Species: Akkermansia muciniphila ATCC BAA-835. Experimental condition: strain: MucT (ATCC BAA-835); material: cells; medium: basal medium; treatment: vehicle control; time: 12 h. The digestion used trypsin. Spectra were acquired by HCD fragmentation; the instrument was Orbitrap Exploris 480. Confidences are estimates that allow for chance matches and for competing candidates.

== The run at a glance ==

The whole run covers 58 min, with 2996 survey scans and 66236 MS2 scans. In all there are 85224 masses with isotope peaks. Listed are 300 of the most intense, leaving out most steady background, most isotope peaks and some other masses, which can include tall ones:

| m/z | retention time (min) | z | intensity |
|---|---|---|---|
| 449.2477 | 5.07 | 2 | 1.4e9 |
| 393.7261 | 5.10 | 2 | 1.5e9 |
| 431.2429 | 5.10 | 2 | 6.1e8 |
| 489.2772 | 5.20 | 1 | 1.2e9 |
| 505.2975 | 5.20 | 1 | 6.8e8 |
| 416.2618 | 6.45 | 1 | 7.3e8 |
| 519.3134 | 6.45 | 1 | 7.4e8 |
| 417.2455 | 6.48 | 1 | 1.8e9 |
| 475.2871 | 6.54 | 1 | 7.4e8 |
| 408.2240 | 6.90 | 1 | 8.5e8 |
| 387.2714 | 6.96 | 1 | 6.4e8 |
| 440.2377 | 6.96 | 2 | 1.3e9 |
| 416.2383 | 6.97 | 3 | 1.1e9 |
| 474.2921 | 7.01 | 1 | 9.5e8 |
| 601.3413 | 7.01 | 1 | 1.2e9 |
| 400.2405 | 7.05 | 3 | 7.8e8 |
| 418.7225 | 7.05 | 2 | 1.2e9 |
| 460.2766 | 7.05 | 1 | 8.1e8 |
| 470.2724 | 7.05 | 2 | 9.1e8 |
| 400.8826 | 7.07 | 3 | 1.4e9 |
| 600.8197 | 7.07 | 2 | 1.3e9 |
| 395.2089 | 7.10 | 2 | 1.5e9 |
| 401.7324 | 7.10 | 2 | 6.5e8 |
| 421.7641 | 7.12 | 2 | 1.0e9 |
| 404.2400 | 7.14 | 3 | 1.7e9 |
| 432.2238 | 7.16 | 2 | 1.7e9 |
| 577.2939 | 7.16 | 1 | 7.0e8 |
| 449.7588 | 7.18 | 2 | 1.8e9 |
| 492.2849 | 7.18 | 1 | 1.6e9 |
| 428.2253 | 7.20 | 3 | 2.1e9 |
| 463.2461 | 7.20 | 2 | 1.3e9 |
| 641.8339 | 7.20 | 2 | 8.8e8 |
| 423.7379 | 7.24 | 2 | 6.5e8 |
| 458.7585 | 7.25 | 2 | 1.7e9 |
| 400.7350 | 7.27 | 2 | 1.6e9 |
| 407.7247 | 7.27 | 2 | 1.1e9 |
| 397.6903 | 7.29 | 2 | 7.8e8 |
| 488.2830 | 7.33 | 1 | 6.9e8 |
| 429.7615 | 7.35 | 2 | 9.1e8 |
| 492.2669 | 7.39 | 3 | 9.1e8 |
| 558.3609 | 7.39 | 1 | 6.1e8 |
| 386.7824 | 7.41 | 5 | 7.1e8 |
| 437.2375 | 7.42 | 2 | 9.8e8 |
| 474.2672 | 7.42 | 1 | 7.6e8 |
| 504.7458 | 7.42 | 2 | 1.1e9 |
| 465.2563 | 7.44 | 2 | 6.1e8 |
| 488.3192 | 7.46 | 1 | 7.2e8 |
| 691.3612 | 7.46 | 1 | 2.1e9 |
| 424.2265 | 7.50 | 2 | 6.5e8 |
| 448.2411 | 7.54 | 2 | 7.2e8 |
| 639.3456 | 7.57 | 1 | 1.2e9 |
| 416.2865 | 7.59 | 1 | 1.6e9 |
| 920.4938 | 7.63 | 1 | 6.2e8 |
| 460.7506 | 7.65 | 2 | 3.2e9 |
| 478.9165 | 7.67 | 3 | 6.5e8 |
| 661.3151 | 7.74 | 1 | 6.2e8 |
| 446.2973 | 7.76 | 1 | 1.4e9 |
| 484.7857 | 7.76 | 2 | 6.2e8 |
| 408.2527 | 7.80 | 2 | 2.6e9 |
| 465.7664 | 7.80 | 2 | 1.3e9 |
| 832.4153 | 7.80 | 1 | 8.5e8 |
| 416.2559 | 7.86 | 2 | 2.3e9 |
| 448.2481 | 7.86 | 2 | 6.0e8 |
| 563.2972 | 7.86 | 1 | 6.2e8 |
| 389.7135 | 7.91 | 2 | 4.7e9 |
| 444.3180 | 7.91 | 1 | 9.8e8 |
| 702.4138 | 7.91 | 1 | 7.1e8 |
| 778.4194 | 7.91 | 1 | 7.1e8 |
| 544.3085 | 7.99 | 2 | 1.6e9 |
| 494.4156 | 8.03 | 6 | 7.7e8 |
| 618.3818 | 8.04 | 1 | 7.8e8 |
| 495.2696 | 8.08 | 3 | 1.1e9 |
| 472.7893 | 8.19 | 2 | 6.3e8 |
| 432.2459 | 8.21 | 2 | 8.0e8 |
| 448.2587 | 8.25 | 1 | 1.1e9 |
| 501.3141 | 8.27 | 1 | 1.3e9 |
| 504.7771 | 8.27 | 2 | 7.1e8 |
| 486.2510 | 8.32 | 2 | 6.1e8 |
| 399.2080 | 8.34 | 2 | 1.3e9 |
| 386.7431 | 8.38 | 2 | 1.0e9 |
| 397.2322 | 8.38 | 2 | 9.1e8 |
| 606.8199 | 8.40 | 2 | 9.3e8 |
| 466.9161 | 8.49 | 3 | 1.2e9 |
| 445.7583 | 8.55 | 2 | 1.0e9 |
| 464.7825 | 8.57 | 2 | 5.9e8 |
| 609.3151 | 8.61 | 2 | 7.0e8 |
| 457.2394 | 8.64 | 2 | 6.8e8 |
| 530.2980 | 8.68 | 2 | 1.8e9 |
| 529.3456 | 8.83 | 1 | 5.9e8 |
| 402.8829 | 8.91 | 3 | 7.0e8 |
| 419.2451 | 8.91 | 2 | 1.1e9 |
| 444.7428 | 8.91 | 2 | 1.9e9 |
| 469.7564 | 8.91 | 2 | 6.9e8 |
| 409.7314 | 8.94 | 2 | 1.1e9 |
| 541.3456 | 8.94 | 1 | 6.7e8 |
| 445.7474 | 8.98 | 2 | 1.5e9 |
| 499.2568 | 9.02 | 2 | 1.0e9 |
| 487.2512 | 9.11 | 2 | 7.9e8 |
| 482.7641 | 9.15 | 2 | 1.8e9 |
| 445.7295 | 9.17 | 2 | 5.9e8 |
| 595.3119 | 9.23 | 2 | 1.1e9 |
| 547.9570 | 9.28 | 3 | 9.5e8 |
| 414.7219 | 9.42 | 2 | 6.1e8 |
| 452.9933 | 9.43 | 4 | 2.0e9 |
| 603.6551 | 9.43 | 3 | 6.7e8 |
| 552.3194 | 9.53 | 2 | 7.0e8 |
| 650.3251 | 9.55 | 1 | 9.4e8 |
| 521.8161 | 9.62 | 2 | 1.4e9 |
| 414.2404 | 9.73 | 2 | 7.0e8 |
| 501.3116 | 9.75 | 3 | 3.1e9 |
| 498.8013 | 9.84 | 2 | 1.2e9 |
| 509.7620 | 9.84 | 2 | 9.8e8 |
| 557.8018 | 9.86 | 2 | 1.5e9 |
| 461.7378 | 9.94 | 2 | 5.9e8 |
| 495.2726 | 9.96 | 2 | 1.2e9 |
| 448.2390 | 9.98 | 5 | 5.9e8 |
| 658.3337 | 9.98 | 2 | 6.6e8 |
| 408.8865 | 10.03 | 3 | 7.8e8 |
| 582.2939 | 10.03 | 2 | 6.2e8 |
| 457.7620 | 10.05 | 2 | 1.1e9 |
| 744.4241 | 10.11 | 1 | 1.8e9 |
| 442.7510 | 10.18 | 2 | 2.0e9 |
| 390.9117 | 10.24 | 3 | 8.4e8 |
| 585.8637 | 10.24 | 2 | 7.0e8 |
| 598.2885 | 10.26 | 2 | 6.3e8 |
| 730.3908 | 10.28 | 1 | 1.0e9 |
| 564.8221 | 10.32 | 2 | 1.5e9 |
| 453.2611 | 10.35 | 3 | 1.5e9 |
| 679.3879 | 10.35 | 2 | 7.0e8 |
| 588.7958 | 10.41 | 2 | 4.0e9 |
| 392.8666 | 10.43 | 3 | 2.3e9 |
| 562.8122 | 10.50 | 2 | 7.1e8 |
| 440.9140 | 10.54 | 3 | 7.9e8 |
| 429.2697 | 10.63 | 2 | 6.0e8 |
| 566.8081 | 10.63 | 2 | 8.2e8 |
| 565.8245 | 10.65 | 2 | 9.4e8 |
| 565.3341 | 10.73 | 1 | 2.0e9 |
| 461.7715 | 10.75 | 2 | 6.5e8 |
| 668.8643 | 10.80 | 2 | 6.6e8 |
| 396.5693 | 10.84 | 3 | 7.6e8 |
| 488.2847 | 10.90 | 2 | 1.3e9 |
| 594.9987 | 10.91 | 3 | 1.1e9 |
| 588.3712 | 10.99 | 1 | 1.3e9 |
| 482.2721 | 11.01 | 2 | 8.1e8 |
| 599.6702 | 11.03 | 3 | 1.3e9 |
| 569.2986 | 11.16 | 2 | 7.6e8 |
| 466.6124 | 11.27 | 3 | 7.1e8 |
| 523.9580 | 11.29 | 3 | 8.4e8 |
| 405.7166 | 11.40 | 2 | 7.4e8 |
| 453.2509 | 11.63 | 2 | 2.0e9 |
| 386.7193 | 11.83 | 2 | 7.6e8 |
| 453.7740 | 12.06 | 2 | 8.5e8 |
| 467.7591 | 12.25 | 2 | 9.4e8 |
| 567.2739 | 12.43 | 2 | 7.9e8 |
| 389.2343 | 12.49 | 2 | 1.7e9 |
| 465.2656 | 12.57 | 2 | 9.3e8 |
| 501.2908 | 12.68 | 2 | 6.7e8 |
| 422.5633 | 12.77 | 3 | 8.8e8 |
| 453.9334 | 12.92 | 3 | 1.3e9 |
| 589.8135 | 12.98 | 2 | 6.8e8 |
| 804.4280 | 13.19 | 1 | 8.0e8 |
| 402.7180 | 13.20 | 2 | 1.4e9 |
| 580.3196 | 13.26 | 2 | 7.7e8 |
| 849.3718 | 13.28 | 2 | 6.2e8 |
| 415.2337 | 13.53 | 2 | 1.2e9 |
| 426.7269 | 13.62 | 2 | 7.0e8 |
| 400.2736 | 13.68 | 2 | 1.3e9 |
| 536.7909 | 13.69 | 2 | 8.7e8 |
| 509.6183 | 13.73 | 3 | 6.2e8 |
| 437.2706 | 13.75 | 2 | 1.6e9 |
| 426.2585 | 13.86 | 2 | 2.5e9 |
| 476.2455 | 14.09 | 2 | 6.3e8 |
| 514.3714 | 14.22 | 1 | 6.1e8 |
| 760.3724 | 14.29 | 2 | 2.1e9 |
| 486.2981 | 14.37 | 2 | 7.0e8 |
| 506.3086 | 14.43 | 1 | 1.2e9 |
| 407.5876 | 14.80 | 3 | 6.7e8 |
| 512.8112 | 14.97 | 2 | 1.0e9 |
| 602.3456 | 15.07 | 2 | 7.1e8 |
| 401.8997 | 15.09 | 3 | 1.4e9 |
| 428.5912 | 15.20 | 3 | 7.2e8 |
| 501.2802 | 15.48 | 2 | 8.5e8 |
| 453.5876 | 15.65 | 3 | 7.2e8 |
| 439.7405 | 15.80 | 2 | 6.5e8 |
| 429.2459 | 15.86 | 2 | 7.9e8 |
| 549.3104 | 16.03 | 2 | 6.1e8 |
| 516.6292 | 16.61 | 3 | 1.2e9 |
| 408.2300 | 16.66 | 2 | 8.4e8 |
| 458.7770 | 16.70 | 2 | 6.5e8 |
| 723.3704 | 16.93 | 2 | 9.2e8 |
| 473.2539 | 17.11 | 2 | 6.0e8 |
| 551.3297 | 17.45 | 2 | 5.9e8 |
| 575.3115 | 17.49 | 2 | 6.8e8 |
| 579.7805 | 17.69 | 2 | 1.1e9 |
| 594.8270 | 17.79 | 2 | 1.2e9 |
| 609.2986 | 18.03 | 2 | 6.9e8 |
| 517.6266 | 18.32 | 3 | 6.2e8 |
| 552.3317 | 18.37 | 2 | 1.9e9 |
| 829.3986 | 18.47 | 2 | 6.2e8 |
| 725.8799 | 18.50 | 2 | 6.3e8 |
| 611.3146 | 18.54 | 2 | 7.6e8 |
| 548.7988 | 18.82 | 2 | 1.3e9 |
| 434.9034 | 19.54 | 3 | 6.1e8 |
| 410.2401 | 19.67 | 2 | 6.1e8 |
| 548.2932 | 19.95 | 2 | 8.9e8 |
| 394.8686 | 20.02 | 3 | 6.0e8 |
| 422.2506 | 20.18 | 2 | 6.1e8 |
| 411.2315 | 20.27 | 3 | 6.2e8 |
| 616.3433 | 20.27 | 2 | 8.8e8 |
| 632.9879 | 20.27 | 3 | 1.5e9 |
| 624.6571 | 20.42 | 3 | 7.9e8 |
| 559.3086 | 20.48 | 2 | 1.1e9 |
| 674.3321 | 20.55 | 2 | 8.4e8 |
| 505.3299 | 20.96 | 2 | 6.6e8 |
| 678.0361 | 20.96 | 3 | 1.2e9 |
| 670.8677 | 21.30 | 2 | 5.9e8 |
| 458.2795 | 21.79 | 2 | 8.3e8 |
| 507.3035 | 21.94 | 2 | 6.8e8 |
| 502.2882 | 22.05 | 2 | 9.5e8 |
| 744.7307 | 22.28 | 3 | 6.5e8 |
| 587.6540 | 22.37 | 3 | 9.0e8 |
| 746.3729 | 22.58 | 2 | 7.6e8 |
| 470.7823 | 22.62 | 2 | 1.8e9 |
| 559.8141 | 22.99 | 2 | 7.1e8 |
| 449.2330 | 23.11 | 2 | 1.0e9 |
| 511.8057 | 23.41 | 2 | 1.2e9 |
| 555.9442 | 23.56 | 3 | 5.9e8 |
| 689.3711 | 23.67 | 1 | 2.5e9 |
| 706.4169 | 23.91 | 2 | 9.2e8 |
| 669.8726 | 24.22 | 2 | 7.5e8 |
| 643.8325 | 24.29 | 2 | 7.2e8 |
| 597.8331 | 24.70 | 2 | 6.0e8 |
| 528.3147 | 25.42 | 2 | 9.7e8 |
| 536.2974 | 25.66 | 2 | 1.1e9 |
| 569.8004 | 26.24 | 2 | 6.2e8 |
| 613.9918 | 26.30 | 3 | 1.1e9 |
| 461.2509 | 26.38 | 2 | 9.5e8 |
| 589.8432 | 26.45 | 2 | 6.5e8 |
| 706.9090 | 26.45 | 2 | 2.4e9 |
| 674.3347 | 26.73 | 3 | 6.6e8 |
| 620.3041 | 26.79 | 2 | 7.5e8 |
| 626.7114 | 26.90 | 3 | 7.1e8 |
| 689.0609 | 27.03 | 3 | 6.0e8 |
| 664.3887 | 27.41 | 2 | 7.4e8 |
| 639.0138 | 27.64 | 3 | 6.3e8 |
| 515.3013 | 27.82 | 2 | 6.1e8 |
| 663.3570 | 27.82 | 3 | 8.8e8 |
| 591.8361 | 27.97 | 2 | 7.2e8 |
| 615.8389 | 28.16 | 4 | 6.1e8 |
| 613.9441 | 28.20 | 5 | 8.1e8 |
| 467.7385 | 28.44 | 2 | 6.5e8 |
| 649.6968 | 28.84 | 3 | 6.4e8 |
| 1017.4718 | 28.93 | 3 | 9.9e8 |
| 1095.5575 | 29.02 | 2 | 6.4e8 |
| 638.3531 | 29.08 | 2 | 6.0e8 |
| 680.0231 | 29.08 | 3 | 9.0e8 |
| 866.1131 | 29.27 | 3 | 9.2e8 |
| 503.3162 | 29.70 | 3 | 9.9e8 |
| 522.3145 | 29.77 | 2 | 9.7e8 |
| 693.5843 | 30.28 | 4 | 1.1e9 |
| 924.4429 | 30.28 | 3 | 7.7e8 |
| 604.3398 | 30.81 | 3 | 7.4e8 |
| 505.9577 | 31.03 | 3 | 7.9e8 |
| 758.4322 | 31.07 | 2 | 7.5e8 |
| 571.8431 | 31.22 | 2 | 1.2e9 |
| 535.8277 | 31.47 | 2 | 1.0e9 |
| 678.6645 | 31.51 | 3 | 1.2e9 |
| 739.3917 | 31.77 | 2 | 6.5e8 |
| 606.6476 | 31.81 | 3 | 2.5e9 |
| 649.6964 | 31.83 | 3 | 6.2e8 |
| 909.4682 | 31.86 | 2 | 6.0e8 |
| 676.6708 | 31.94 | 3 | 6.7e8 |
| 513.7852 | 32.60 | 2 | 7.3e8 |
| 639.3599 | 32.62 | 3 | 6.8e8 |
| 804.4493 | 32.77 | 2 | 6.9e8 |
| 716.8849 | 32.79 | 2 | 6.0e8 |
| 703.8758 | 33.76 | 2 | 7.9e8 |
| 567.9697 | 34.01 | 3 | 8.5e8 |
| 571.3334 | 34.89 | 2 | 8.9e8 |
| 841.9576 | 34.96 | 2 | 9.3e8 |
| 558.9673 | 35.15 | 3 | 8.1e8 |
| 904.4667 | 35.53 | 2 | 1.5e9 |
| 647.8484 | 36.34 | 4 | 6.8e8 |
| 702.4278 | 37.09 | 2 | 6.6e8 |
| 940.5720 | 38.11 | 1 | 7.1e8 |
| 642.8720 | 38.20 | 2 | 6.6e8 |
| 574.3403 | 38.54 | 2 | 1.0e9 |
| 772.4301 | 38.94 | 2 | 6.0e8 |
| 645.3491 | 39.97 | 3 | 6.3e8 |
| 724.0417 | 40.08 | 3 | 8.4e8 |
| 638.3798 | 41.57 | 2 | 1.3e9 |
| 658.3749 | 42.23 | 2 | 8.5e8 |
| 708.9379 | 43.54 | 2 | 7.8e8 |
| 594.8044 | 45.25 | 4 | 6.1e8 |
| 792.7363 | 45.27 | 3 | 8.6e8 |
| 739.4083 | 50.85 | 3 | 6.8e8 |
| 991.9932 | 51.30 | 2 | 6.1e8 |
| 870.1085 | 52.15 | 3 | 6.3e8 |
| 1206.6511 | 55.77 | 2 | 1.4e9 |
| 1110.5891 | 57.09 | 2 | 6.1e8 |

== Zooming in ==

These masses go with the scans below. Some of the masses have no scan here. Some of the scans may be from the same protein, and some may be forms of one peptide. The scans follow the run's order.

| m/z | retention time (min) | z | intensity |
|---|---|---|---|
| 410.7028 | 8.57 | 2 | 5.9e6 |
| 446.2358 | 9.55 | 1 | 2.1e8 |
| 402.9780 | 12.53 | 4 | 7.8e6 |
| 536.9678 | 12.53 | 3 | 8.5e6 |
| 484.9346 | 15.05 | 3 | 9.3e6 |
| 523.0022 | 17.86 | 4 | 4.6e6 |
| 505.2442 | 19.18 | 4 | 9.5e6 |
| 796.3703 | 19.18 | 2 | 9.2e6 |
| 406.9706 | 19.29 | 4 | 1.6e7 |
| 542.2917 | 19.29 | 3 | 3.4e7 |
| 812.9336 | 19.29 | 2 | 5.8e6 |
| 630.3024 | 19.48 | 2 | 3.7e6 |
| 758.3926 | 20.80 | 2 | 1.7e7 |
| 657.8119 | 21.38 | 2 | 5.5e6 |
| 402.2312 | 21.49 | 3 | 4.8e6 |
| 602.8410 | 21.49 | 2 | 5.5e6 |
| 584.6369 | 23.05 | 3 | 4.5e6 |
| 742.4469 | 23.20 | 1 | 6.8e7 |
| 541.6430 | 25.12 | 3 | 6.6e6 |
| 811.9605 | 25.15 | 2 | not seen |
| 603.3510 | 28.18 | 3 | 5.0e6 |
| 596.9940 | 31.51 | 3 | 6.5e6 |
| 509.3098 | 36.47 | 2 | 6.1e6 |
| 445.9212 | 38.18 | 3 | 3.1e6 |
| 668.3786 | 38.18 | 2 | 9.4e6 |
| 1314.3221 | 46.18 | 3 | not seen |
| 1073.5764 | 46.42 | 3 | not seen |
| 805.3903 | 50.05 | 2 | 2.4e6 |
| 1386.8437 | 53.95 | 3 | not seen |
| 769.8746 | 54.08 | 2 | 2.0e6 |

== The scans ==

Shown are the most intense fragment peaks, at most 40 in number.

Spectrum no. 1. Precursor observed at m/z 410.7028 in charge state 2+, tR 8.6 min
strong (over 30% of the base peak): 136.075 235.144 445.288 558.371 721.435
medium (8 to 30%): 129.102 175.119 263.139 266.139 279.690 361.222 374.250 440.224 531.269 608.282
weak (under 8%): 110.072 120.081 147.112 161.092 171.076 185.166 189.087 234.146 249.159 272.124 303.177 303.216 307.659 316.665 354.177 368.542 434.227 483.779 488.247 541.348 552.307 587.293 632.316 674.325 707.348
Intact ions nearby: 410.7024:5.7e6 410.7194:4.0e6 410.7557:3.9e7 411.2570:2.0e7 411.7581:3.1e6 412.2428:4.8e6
Ion assignments: y5 at 531.27 | y1 at 175.12 | y5++ at 266.14 | y6 at 632.32 | y6-H2O++ at 307.66 | y3 at 303.18 | a2 at 161.09 | b2-H2O at 171.08 | b3-H2O at 272.12 | b2 at 189.09 | y6++ at 316.67
First choice: TSTPMGAR
P(correct): 0.99
Other possibilities: none close
From: DNA mismatch repair protein MutS (mutS, B2UMX9)
Looks chimeric with: VYIAAKR (2+, m/z 410.76): b2 at 263.14 | y2 at 303.22 | y3 at 374.25 | y4 at 445.29 | y5 at 558.37 | y6 at 721.44

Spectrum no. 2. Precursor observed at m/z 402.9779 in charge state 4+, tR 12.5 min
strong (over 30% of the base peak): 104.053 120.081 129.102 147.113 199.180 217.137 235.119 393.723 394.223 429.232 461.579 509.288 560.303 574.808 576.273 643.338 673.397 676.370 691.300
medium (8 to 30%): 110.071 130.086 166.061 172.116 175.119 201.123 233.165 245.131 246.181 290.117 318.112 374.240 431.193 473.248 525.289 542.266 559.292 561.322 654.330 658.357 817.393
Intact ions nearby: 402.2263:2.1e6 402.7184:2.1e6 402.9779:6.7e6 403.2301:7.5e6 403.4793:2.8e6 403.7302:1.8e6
Ion assignments: y9++ at 574.81 | y10+++ at 429.23 | y11+++ at 461.58 | y8++ at 509.29 | imm. M at 104.05 | y10++ at 643.34 | a2 at 199.18 | y1 at 175.12 | imm. H at 110.07
First choice: ILPHMHLVEHARR
P(correct): 0.90
Other possibilities: none close
From: Peptidase T (pepT, B2UNN9)

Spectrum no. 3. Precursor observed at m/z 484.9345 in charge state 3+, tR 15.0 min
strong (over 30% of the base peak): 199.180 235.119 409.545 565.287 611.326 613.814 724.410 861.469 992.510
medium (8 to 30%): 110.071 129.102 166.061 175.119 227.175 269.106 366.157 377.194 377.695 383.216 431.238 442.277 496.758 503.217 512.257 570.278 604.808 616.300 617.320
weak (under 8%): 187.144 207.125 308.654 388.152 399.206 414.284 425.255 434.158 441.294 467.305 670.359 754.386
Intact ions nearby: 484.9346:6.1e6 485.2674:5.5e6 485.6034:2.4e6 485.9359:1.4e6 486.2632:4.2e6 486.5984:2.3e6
Compared with scan 2, this peptide measures about 156.10 Da lighter. Shared peaks include that scan's y1. Moved by the same mass, divided by the ion's charge: scan 2's y8++ to 431.24 (y7++ here), y9++ to 496.76 (y8++ here), y10++ to 565.29 (y9++ here), y10+++ to 377.19 (y9+++ here), y11+++ to 409.55 (y10+++ here).
Ion assignments: y10++ at 613.81 | a2 at 199.18 | int PH at 235.12 | y7 at 861.47 | y9++ at 565.29 | y8 at 992.51 | y10+++ at 409.55 | y5 at 611.33 | y6 at 724.41 | y4 at 512.26 | y8++ at 496.76 | imm. H at 110.07 | y3 at 383.22 | y1 at 175.12 | int HM at 269.11 | b2 at 227.18 | int PHMH at 503.22 | y9+++ at 377.19 | y7++ at 431.24 | int PHMHL at 616.30 | int PHM at 366.16 | y10-H2O++ at 604.81 | int PH-CO at 207.13 | y11++ at 670.36
First choice: ILPHMHLVEHAR
P(correct): 0.99
Other possibilities: none close
From: Peptidase T (pepT, B2UNN9)

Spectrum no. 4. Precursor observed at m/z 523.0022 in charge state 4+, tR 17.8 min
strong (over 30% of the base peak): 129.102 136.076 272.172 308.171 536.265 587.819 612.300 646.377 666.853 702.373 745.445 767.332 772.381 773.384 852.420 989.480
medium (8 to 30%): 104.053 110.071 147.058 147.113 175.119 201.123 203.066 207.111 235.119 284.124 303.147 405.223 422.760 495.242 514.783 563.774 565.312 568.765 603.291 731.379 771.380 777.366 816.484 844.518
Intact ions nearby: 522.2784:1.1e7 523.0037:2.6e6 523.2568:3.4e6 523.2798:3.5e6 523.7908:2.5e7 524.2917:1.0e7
Ion assignments: y11++ at 612.30 | imm. Y at 136.08 | y9 at 989.48 | b3 at 308.17 | b5 at 536.27 | y8 at 852.42 | b7 at 767.33 | imm. H at 110.07 | y9++ at 495.24 | y5 at 565.31 | b4 at 405.22 | y14++ at 777.37 | imm. M at 104.05 | y10++ at 563.77 | y11-H2O++ at 603.29 | y1 at 175.12
First choice: HGIPMC[+71.0371]GVPHHSAEGYIGR
P(correct): 0.75
Other possibilities: none close
From: DNA mismatch repair protein MutS (mutS, B2UMX9), if the peptide is right

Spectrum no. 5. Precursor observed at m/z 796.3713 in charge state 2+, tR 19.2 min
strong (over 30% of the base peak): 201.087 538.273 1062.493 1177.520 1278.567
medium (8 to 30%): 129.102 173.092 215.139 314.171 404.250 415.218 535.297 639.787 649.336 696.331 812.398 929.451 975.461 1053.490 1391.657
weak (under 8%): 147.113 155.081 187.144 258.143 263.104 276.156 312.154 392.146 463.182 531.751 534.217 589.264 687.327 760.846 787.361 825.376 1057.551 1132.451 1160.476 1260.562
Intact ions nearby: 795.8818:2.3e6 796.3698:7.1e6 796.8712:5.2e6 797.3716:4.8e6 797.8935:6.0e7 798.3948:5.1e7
Ion assignments: y10 at 1278.57 | b2 at 201.09 | y9 at 1177.52 | y8 at 1062.49 | y6 at 812.40 | y10++ at 639.79 | a2 at 173.09 | y7 at 975.46 | y11++ at 696.33 | y1-H2O at 129.10 | y5 at 649.34 | y11 at 1391.66 | int IT at 215.14 | b3 at 314.17 | y3 at 404.25 | b4 at 415.22 | y2 at 276.16 | y1 at 147.11 | int IT-CO at 187.14 | y10-H2O at 1260.56 | y8++ at 531.75 | parent-H2O++ at 787.36 | y11-H2O++ at 687.33 | y9++ at 589.26 | y2-H2O at 258.14 | y12++ at 760.85
First choice: AEITDSYYNMKEK
P(correct): 0.99
Other possibilities: none close
From: Peptidase T (pepT, B2UNN9)
Looks chimeric with: FDEAAKYIDPRHE (2+, m/z 795.88): b2 at 263.10 | b3 at 392.15 | b4 at 463.18 | b5 at 534.22 | y4 at 538.27 | b7 at 825.38 | y7 at 929.45 | b9 at 1053.49 | y8 at 1057.55

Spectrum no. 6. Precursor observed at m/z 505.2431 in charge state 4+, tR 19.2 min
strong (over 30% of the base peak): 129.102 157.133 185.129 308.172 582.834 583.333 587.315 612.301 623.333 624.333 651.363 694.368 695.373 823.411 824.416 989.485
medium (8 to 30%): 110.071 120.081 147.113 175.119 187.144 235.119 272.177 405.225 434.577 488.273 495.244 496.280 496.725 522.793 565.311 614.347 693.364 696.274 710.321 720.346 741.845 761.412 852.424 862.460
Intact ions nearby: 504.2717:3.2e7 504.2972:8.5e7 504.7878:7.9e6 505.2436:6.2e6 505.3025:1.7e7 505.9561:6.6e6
Ion assignments: y11++ at 612.30 | b3 at 308.17 | y9 at 989.49 | y1 at 175.12 | y8 at 852.42 | y5 at 565.31 | y14++ at 741.85 | y9++ at 495.24 | imm. H at 110.07 | b4 at 405.23
First choice: HGIPMCGVPHHSAEGYIGR
P(correct): 0.90
Other possibilities: none close
From: DNA mismatch repair protein MutS (mutS, B2UMX9)

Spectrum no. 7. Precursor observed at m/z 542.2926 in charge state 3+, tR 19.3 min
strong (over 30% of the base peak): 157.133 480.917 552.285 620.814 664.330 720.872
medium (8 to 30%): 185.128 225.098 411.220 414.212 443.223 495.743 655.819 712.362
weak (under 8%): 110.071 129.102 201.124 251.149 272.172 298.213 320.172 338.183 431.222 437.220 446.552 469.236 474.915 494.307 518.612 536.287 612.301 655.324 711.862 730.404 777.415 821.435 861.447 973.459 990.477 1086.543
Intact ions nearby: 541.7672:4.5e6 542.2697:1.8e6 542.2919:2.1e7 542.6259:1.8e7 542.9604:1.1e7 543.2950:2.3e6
Ion assignments: y12++ at 720.87 | y11++ at 664.33 | a2 at 157.13 | y9++ at 552.29 | y12+++ at 480.92 | y10++ at 620.81 | b2 at 185.13 | y11+++ at 443.22 | y8++ at 495.74 | y11-NH3++ at 655.82 | y12-NH3++ at 712.36 | int SH at 225.10 | y13+++ at 518.61 | imm. H at 110.07 | y7++ at 431.22 | int LSH at 338.18 | y11-H2O++ at 655.32 | y2 at 272.17 | b3 at 298.21 | y10-NH3++ at 612.30 | y12-H2O++ at 711.86 | y8-NH3 at 973.46 | y13++ at 777.42 | y9-NH3 at 1086.54 | parent-H2O+++ at 536.29 | y8 at 990.48 | int LS at 201.12 | int LSH-H2O at 320.17 | int HL at 251.15
First choice: AILSHLEMNSTRPR
P(correct): 0.99
Other possibilities: none close
From: DNA mismatch repair protein MutS (mutS, B2UMX9)

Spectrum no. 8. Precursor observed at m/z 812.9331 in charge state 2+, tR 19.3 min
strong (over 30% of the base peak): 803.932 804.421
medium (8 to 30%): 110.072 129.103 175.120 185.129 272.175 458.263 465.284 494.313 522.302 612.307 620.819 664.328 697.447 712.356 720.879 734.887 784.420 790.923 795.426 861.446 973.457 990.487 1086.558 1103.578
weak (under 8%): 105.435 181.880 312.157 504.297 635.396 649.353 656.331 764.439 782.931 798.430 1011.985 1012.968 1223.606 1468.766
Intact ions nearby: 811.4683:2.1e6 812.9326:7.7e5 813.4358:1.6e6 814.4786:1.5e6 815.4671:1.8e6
The same neutral mass as scan 7, in a different charge state and at about the same time. Recurring here: that scan's b2, y2, y8, y10++, y11++ and y12++.
Ion assignments: parent-NH3++ at 804.42 | parent-H2O++ at 803.93 | y11++ at 664.33 | y12-NH3++ at 712.36 | y12++ at 720.88 | y2 at 272.18 | imm. H at 110.07 | y9 at 1103.58 | y10++ at 620.82 | a5 at 494.31 | y1 at 175.12 | y8 at 990.49 | y10-NH3++ at 612.31 | y9-NH3 at 1086.56 | y8-NH3 at 973.46 | y7 at 861.45 | b2 at 185.13 | b5 at 522.30 | b7 at 764.44 | b5-H2O at 504.30 | y10-NH3 at 1223.61 | b6 at 635.40
First choice: AILSHLEMNSTRPR
P(correct): 0.99
Other possibilities: none close
From: DNA mismatch repair protein MutS (mutS, B2UMX9)

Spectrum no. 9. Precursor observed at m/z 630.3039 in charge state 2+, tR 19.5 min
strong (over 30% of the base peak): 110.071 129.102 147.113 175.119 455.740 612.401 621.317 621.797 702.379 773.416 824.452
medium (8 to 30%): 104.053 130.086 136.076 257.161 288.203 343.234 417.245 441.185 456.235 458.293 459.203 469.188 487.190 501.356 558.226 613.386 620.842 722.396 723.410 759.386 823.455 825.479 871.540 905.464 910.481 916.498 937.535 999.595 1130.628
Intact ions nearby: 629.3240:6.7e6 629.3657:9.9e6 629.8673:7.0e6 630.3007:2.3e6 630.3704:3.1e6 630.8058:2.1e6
Ion assignments: y7 at 773.42 | y6 at 702.38 | y8++ at 455.74 | imm. H at 110.07 | y1 at 175.12 | parent-NH3++ at 621.80 | y2 at 288.20 | y8 at 910.48 | y3 at 417.25 | imm. Y at 136.08 | b4 at 487.19 | b4-H2O at 469.19 | b5 at 558.23
First choice: EGYHAGLDELR
P(correct): 0.99
Other possibilities: none close
From: DNA mismatch repair protein MutS (mutS, B2UMX9)

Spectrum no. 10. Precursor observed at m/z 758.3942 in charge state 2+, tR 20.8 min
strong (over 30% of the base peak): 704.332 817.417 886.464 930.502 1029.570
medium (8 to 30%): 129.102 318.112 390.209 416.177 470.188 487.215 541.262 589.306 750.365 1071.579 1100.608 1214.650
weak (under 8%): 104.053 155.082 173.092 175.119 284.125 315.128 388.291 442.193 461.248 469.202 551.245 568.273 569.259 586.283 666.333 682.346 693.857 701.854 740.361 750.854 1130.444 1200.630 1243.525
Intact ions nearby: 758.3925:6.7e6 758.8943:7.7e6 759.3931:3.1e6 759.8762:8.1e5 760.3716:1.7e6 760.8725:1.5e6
Ion assignments: y8 at 930.50 | y7 at 817.42 | y6 at 704.33 | y9 at 1029.57 | y5 at 589.31 | b5 at 487.22 | y10 at 1100.61 | b5-NH3 at 470.19 | b4 at 416.18 | y11 at 1214.65 | y3 at 390.21 | b6 at 586.28 | b6-NH3 at 569.26 | b5-H2O at 469.20 | b3-H2O at 284.13 | y4 at 461.25 | b2-H2O at 155.08 | b6-H2O at 568.27 | int ENA at 315.13 | y1 at 175.12 | b2 at 173.09 | b7-NH3 at 682.35
First choice: ATENAVLIDQASQR
P(correct): 0.99
Other possibilities: none close
From: DNA mismatch repair protein MutS (mutS, B2UMX9)

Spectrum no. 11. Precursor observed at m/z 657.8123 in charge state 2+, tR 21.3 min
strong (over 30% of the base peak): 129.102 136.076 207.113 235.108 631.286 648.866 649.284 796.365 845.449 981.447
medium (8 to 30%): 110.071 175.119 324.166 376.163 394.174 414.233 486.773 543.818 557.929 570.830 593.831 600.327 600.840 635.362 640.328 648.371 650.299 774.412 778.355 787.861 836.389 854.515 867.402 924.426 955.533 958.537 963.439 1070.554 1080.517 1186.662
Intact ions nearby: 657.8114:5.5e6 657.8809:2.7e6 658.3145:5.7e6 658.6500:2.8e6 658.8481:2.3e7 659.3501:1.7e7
Ion assignments: y1-H2O at 129.10 | y8 at 924.43
First choice: KDFSTWGNTMK
P(correct): 0.60
Other possibilities: none close
From: Glycosyl transferase group 1 (Amuc_2082, B2UPC0), if the peptide is right

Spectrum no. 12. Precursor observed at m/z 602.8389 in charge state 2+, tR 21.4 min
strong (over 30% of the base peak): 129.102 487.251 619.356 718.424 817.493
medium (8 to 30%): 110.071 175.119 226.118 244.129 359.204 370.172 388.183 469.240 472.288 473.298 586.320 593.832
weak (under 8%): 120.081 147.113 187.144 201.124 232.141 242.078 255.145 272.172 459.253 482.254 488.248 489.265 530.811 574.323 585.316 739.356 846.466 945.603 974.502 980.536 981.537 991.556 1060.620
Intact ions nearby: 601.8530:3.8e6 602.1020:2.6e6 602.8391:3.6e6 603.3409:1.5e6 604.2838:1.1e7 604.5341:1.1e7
Ion assignments: y6 at 718.42 | y7 at 817.49 | y5 at 619.36 | b5 at 487.25 | b5-H2O at 469.24 | b5++ at 244.13 | y4 at 472.29 | y3 at 359.20 | b4 at 388.18 | b6 at 586.32 | parent-H2O++ at 593.83 | b4-H2O at 370.17 | y8++ at 473.30 | y1 at 175.12 | a5 at 459.25 | y2 at 272.17 | y2-NH3 at 255.15 | imm. F at 120.08 | b3-H2O at 242.08 | y10++ at 574.32 | y9++ at 530.81 | y9 at 1060.62 | b8 at 846.47 | int LS at 201.12
First choice: GSDKVVFLSPR
P(correct): 0.99
Other possibilities: none close
From: Glycosyl transferase group 1 (Amuc_2082, B2UPC0)

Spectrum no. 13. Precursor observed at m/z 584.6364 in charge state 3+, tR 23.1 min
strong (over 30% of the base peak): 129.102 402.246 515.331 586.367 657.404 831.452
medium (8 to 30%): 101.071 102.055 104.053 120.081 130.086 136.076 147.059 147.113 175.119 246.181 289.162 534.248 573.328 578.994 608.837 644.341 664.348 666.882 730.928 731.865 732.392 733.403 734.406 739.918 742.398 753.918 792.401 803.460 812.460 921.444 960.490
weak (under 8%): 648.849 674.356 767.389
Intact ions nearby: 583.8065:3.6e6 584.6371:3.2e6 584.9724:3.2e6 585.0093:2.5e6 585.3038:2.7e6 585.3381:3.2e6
Ion assignments: y5 at 586.37 | y6 at 657.40 | y4 at 515.33 | b2++ at 129.10 | y7 at 831.45 | y3 at 402.25 | imm. F at 120.08 | y8 at 960.49 | imm. M at 104.05 | y1 at 175.12 | b7 at 921.44 | y2 at 289.16 | b5 at 664.35 | b6 at 792.40 | imm. Q at 101.07 | imm. E at 102.06
First choice: KKEFMQEC[+71.0371]AALLNR
P(correct): 0.90
Other possibilities: none close
From: Peptidase T (pepT, B2UNN9)

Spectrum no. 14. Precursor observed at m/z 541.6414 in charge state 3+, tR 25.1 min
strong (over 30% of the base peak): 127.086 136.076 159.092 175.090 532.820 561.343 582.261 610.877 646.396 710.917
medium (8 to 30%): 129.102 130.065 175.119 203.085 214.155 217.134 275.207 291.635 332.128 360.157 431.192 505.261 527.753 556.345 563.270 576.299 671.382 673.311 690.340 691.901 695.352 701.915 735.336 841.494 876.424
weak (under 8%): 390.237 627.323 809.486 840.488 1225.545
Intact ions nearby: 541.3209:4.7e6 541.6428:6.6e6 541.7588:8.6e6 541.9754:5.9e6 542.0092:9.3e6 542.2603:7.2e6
Ion assignments: y13++ at 710.92 | y10++ at 561.34 | y12++ at 646.40 | y11++ at 610.88 | a2 at 175.09 | b2 at 203.09 | int MEAV at 431.19 | y1 at 175.12 | b3 at 332.13 | y13-H2O++ at 701.92 | y7 at 809.49
First choice: AMEAVGVRPEIVPVR
P(correct): 0.90
Other possibilities: none close
From: Peptidase T (pepT, B2UNN9)
Looks chimeric with: NKDSHIPFDAYWNADDKK (4+, m/z 541.75): y2 at 275.21 | y3 at 390.24 | y4 at 505.26 | y5 at 576.30 | b5 at 582.26 | y6 at 690.34 | y7 at 876.42 | y10 at 1225.55

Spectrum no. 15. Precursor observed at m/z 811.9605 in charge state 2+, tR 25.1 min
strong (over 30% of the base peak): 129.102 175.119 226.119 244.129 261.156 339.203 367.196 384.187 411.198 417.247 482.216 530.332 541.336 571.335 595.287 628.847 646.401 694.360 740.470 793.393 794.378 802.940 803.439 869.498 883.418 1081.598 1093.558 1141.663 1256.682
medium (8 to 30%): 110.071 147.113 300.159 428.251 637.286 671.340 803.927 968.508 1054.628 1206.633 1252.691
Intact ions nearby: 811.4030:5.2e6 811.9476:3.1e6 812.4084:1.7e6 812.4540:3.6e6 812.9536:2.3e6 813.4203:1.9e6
Ion assignments: y1 at 175.12 | parent-NH3++ at 803.44 | parent-H2O++ at 802.94 | y12++ at 646.40 | b12 at 1252.69
First choice: AMEAVGVRPEIVPVR
P(correct): 0.60
Other possibilities: ELGHRLSVGRETIR (prob. 0.10)
Different peptides fit this precursor.
From: Peptidase T (pepT, B2UNN9), if the peptide is right

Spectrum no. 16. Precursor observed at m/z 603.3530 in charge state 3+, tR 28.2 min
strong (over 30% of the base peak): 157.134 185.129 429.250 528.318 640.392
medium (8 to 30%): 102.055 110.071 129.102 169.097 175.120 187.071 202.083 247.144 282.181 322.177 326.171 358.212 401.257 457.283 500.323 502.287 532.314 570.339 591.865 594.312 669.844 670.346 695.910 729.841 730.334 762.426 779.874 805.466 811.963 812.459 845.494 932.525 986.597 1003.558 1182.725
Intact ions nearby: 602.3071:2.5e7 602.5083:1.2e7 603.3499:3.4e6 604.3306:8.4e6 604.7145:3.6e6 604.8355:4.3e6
Ion assignments: y12++ at 640.39 | a2 at 157.13 | b2 at 185.13 | y15++ isotope at 812.46 | y1 at 175.12 | y14++ at 762.43 | y11++ at 591.87 | y11 at 1182.73 | imm. E at 102.06 | y15++ at 811.96 | y13-H2O++ at 695.91 | y9 at 986.60
First choice: ALVDEPPVTIKEGGIIR at M+1
P(correct): 0.90
Other possibilities: none close
From: DNA mismatch repair protein MutS (mutS, B2UMX9)

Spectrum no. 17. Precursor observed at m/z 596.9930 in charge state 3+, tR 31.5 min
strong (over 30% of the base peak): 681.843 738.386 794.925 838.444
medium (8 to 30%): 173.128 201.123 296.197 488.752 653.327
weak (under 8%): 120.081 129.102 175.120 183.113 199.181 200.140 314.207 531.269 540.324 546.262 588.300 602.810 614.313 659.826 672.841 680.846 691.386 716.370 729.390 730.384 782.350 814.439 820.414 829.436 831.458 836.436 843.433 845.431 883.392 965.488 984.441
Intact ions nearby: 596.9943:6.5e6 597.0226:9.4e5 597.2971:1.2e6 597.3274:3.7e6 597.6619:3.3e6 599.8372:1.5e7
Ion assignments: y13++ at 681.84 | y14++ at 738.39 | y15++ at 794.93 | y16++ at 838.44 | b3-H2O at 296.20 | b2 at 201.12 | a2 at 173.13 | y12++ at 653.33 | y9++ at 488.75 | y5 at 531.27 | y13-H2O++ at 672.84 | y11++ at 602.81 | b3 at 314.21 | y1 at 175.12 | y16-H2O++ at 829.44 | b2-H2O at 183.11 | y14-H2O++ at 729.39 | y10++ at 546.26 | y6-H2O at 614.31
First choice: LSLLGTLDRTSTPMGAR
P(correct): 0.99
Other possibilities: none close
From: DNA mismatch repair protein MutS (mutS, B2UMX9)

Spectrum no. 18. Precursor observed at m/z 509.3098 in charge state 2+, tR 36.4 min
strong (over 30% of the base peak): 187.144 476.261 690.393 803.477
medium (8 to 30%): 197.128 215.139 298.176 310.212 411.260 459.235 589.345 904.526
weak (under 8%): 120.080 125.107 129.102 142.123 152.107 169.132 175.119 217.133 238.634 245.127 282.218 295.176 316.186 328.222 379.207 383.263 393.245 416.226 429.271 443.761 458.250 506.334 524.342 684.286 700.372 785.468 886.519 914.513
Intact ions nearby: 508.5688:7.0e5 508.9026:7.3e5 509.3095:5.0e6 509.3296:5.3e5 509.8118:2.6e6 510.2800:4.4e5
Ion assignments: y4 at 476.26 | y6 at 690.39 | y7 at 803.48 | a2 at 187.14 | b2 at 215.14 | y5 at 589.35 | b4-H2O at 411.26 | y8 at 904.53 | b2-H2O at 197.13 | b3-H2O at 310.21 | y4-NH3 at 459.24 | int TLT-H2O at 298.18 | b4 at 429.27 | y1 at 175.12 | int TLT at 316.19 | y4++ at 238.63 | y7-H2O at 785.47 | y4-H2O at 458.25 | imm. F at 120.08 | int PF-CO at 217.13 | y8-H2O at 886.52 | y5++ at 295.18 | int PF at 245.13 | y8-H2O++ at 443.76 | b3 at 328.22 | y3 at 379.21 | b5-H2O at 524.34
First choice: LTLTIPFGR
P(correct): 0.99
Other possibilities: none close
From: Riboflavin synthase (Amuc_1618, B2ULZ4)

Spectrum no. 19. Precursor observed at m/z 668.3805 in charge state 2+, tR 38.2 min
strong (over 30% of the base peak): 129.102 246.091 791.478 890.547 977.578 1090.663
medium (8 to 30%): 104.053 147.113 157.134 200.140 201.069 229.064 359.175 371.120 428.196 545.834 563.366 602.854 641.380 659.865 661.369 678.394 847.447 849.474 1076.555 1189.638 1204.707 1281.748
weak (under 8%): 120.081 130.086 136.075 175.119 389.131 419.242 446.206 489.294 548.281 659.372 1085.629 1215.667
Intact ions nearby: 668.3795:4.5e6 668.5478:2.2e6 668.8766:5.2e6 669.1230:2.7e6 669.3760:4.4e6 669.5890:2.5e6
Ion assignments: y8 at 977.58 | b2 at 246.09 | y6 at 791.48 | y1-H2O at 129.10 | y7 at 890.55 | y9 at 1090.66 | imm. M at 104.05 | y5 at 678.39 | y4 at 563.37 | y1 at 147.11 | b3 at 359.18 | y9++ at 545.83 | y5-NH3 at 661.37 | y10++ at 602.85 | b10 at 1189.64 | y10 at 1204.71 | b4-H2O at 428.20 | b2-NH3 at 229.06 | b9 at 1076.56 | parent-NH3++ at 659.87 | parent-H2O++ at 659.37 | y1-NH3 at 130.09 | imm. F at 120.08 | y8++ at 489.29 | b4 at 446.21
First choice: MNISVLDRFLK
P(correct): 0.99
Other possibilities: none close
From: Peptidase T (pepT, B2UNN9)
Looks chimeric with: DGDTVWIEPFR (2+, m/z 667.82): y1 at 175.12 | b4 at 389.13 | y3 at 419.24 | y4 at 548.28 | y6 at 847.45

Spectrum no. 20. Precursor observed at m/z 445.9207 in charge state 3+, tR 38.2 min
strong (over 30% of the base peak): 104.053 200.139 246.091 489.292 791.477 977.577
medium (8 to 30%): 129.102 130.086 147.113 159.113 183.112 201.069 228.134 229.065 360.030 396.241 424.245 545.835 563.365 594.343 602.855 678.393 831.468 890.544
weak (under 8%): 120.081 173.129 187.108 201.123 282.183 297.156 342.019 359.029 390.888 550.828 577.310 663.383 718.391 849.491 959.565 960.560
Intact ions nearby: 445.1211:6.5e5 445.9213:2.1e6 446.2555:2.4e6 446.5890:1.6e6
Same neutral mass as scan 19, at another charge and at about the same time. Recurring here: scan 19's y4, y5, y6, y7, y8, y8++, y9++ and y10++.
Ion assignments: imm. M at 104.05 | y8 at 977.58 | y8++ at 489.29 | int NI-CO at 200.14 | y6 at 791.48 | b2 at 246.09 | y9++ at 545.84 | y7 at 890.54 | y5 at 678.39 | y1 at 147.11 | int SV-CO at 159.11 | y10++ at 602.86 | y10-NH3++ at 594.34 | int NI at 228.13 | y4 at 563.37 | y1-H2O at 129.10 | y6++ at 396.24 | y1-NH3 at 130.09 | b2-NH3 at 229.07 | int IS-H2O at 183.11 | int SV at 187.11 | int IS at 201.12 | y8-H2O at 959.57 | int IS-CO at 173.13 | imm. F at 120.08 | y4++ at 282.18
First choice: MNISVLDRFLK
P(correct): 0.99
Other possibilities: none close
From: Peptidase T (pepT, B2UNN9)

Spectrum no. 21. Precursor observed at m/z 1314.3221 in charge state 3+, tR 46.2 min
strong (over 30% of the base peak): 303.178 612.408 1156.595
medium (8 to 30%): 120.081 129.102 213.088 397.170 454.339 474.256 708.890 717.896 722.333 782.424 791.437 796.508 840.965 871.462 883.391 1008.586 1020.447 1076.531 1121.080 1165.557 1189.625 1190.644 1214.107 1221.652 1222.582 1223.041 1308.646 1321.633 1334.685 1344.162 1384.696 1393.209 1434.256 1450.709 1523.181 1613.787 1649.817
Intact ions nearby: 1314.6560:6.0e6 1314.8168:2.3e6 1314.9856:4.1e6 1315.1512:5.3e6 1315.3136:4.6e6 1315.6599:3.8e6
Ion assignments: y11 at 1156.60 | y8 at 871.46 | imm. F at 120.08 | b13-NH3++ at 782.42 | b22++ at 1214.11 | b26++ at 1393.21 | b26-NH3++ at 1384.70 | b20++ at 1121.08 | b10 at 1190.64 | b25-H2O++ at 1334.69 | parent-NH3+++ at 1308.65
First choice: MN[+0.9840]ISVLDRFLKYVSVGSQSDADSATVPSTPGQTELAR
P(correct): 0.40
Other possibilities: none close
From: Peptidase T (pepT, B2UNN9), if the peptide is right

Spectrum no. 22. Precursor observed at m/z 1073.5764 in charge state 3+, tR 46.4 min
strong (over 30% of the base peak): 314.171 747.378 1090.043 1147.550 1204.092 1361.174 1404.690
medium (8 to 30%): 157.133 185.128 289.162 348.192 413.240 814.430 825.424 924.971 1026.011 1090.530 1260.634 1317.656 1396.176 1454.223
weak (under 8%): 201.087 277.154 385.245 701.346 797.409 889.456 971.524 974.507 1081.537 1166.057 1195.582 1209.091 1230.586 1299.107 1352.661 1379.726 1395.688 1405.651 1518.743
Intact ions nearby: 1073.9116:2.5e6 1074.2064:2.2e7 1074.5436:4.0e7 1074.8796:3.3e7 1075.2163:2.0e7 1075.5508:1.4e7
Ion assignments: b11-NH3 at 1260.63 | b3 at 348.19 | y25++ at 1379.73 | b2 at 277.15 | y18++ at 971.52
First choice: LYAIPNLLTYDPVQPDLSGKENAVLYVGR
P(correct): 0.60
Other possibilities: none close
From: Glycosyl transferase group 1 (Amuc_2082, B2UPC0), if the peptide is right
Looks chimeric with: LAEVSSNIIDQCVAQGVPFGREYGGLLDNR (3+, m/z 1074.20): b2 at 185.13 | y2 at 289.16 | b3 at 314.17 | b4 at 413.24 | b7 at 701.35 | b8 at 814.43

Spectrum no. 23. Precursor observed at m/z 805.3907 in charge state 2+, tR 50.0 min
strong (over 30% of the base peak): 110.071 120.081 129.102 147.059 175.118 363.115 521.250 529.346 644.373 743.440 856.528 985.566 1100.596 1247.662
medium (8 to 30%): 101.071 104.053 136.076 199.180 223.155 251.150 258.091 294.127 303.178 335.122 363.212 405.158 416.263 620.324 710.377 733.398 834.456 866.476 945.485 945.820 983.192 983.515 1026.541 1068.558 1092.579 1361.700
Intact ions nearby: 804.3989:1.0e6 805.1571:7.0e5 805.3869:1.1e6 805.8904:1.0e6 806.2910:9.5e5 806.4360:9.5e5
Ion assignments: y9 at 1100.60 | y6 at 743.44 | y5 at 644.37 | y10 at 1247.66 | b3 at 363.12 | y7 at 856.53 | y8 at 985.57 | y4 at 529.35 | imm. F at 120.08 | y1 at 175.12 | a3 at 335.12 | y2 at 303.18 | y3 at 416.26 | imm. M at 104.05 | imm. Q at 101.07
First choice: MGC[+71.0371]FDELVDLLQR
P(correct): 0.70
Other possibilities: none close
From: DNA mismatch repair protein MutS (mutS, B2UMX9), if the peptide is right

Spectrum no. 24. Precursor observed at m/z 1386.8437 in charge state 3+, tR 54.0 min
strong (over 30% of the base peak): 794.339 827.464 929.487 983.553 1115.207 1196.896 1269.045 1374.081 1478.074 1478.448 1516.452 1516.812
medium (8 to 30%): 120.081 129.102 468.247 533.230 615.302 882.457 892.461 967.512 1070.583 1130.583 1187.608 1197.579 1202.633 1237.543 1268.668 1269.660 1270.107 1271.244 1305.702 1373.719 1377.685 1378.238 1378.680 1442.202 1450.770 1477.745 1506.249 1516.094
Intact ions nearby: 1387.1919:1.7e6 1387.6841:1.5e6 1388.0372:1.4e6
Ion assignments: none made
First choice: unknown

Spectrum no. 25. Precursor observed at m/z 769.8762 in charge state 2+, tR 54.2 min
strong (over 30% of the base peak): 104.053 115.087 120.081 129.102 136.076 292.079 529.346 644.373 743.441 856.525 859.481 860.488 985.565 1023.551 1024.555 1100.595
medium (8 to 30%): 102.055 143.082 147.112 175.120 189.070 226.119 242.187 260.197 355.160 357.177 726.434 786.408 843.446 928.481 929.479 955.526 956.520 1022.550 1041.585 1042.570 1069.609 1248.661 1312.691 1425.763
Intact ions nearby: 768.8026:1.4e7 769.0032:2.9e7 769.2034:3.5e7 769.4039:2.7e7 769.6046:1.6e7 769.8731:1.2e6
Ion assignments: y6 at 743.44 | y5 at 644.37 | imm. F at 120.08 | y7 at 856.53 | imm. M at 104.05 | y9 at 1100.60 | y8 at 985.57 | b3 at 292.08 | y4 at 529.35 | b2 at 189.07 | y1 at 175.12 | imm. E at 102.06
First choice: MGCFDELVDLLQR
P(correct): 0.90
Other possibilities: none close
From: DNA mismatch repair protein MutS (mutS, B2UMX9)

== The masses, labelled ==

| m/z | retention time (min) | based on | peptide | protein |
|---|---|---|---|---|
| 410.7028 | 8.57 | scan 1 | TSTPMGAR | mutS |
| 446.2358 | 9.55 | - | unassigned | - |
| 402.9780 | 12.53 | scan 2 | ILPHMHLVEHARR | pepT |
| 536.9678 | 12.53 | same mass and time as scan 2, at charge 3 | ILPHMHLVEHARR | pepT |
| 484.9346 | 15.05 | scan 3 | ILPHMHLVEHAR | pepT |
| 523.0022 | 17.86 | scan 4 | HGIPMC[+71.0371]GVPHHSAEGYIGR (uncertain) | mutS, if the peptide is right |
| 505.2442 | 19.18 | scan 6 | HGIPMCGVPHHSAEGYIGR | mutS |
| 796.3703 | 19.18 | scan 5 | AEITDSYYNMKEK | pepT |
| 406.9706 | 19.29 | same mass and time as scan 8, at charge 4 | AILSHLEMNSTRPR | mutS |
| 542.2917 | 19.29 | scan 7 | AILSHLEMNSTRPR | mutS |
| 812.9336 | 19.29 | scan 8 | AILSHLEMNSTRPR | mutS |
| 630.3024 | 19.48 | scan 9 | EGYHAGLDELR | mutS |
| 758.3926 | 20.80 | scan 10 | ATENAVLIDQASQR | mutS |
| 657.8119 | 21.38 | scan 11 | KDFSTWGNTMK (uncertain) | Glycosyl transferase group 1 (B2UPC0), if the peptide is right |
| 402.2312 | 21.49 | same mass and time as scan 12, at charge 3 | GSDKVVFLSPR | Glycosyl transferase group 1 (B2UPC0) |
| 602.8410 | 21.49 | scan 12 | GSDKVVFLSPR | Glycosyl transferase group 1 (B2UPC0) |
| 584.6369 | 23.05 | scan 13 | KKEFMQEC[+71.0371]AALLNR | pepT |
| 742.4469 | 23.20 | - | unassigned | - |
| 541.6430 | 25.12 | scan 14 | AMEAVGVRPEIVPVR | pepT |
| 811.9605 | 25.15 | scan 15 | AMEAVGVRPEIVPVR (uncertain) | pepT, if the peptide is right |
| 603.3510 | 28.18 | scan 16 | ALVDEPPVTIKEGGIIR at M+1 | mutS |
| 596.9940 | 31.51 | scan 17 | LSLLGTLDRTSTPMGAR | mutS |
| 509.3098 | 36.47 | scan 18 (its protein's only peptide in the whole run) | LTLTIPFGR | Riboflavin synthase (B2ULZ4) (rests on one peptide) |
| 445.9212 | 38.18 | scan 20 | MNISVLDRFLK | pepT |
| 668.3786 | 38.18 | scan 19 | MNISVLDRFLK | pepT |
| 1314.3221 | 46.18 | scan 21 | MN[+0.9840]ISVLDRFLKYVSVGSQSDADSATVPSTPGQTELAR (only a guess) | pepT, if the peptide is right |
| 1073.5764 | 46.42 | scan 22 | LYAIPNLLTYDPVQPDLSGKENAVLYVGR (uncertain) | Glycosyl transferase group 1 (B2UPC0), if the peptide is right |
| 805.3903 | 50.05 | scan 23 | MGC[+71.0371]FDELVDLLQR (uncertain) | mutS, if the peptide is right |
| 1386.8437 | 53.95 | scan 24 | unassigned | - |
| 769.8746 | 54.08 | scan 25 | MGCFDELVDLLQR | mutS |

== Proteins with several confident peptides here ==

- Scans 1, 6, 7, 8, 9, 10, 16, 17 and 25: 8 peptides of DNA mismatch repair protein MutS (mutS, B2UMX9). These scans cover residues 48-66, 243-256, 269-285, 382-422 and 778-791 of its 823 residues. Scans 4 and 23 may belong here too.
- Scans 2, 3, 5, 13, 14, 19 and 20: 6 peptides of Peptidase T (pepT, B2UNN9). These scans cover residues 1-11, 293-306 and 315-355 of its 417 residues. Scans 15 and 21 may belong here too.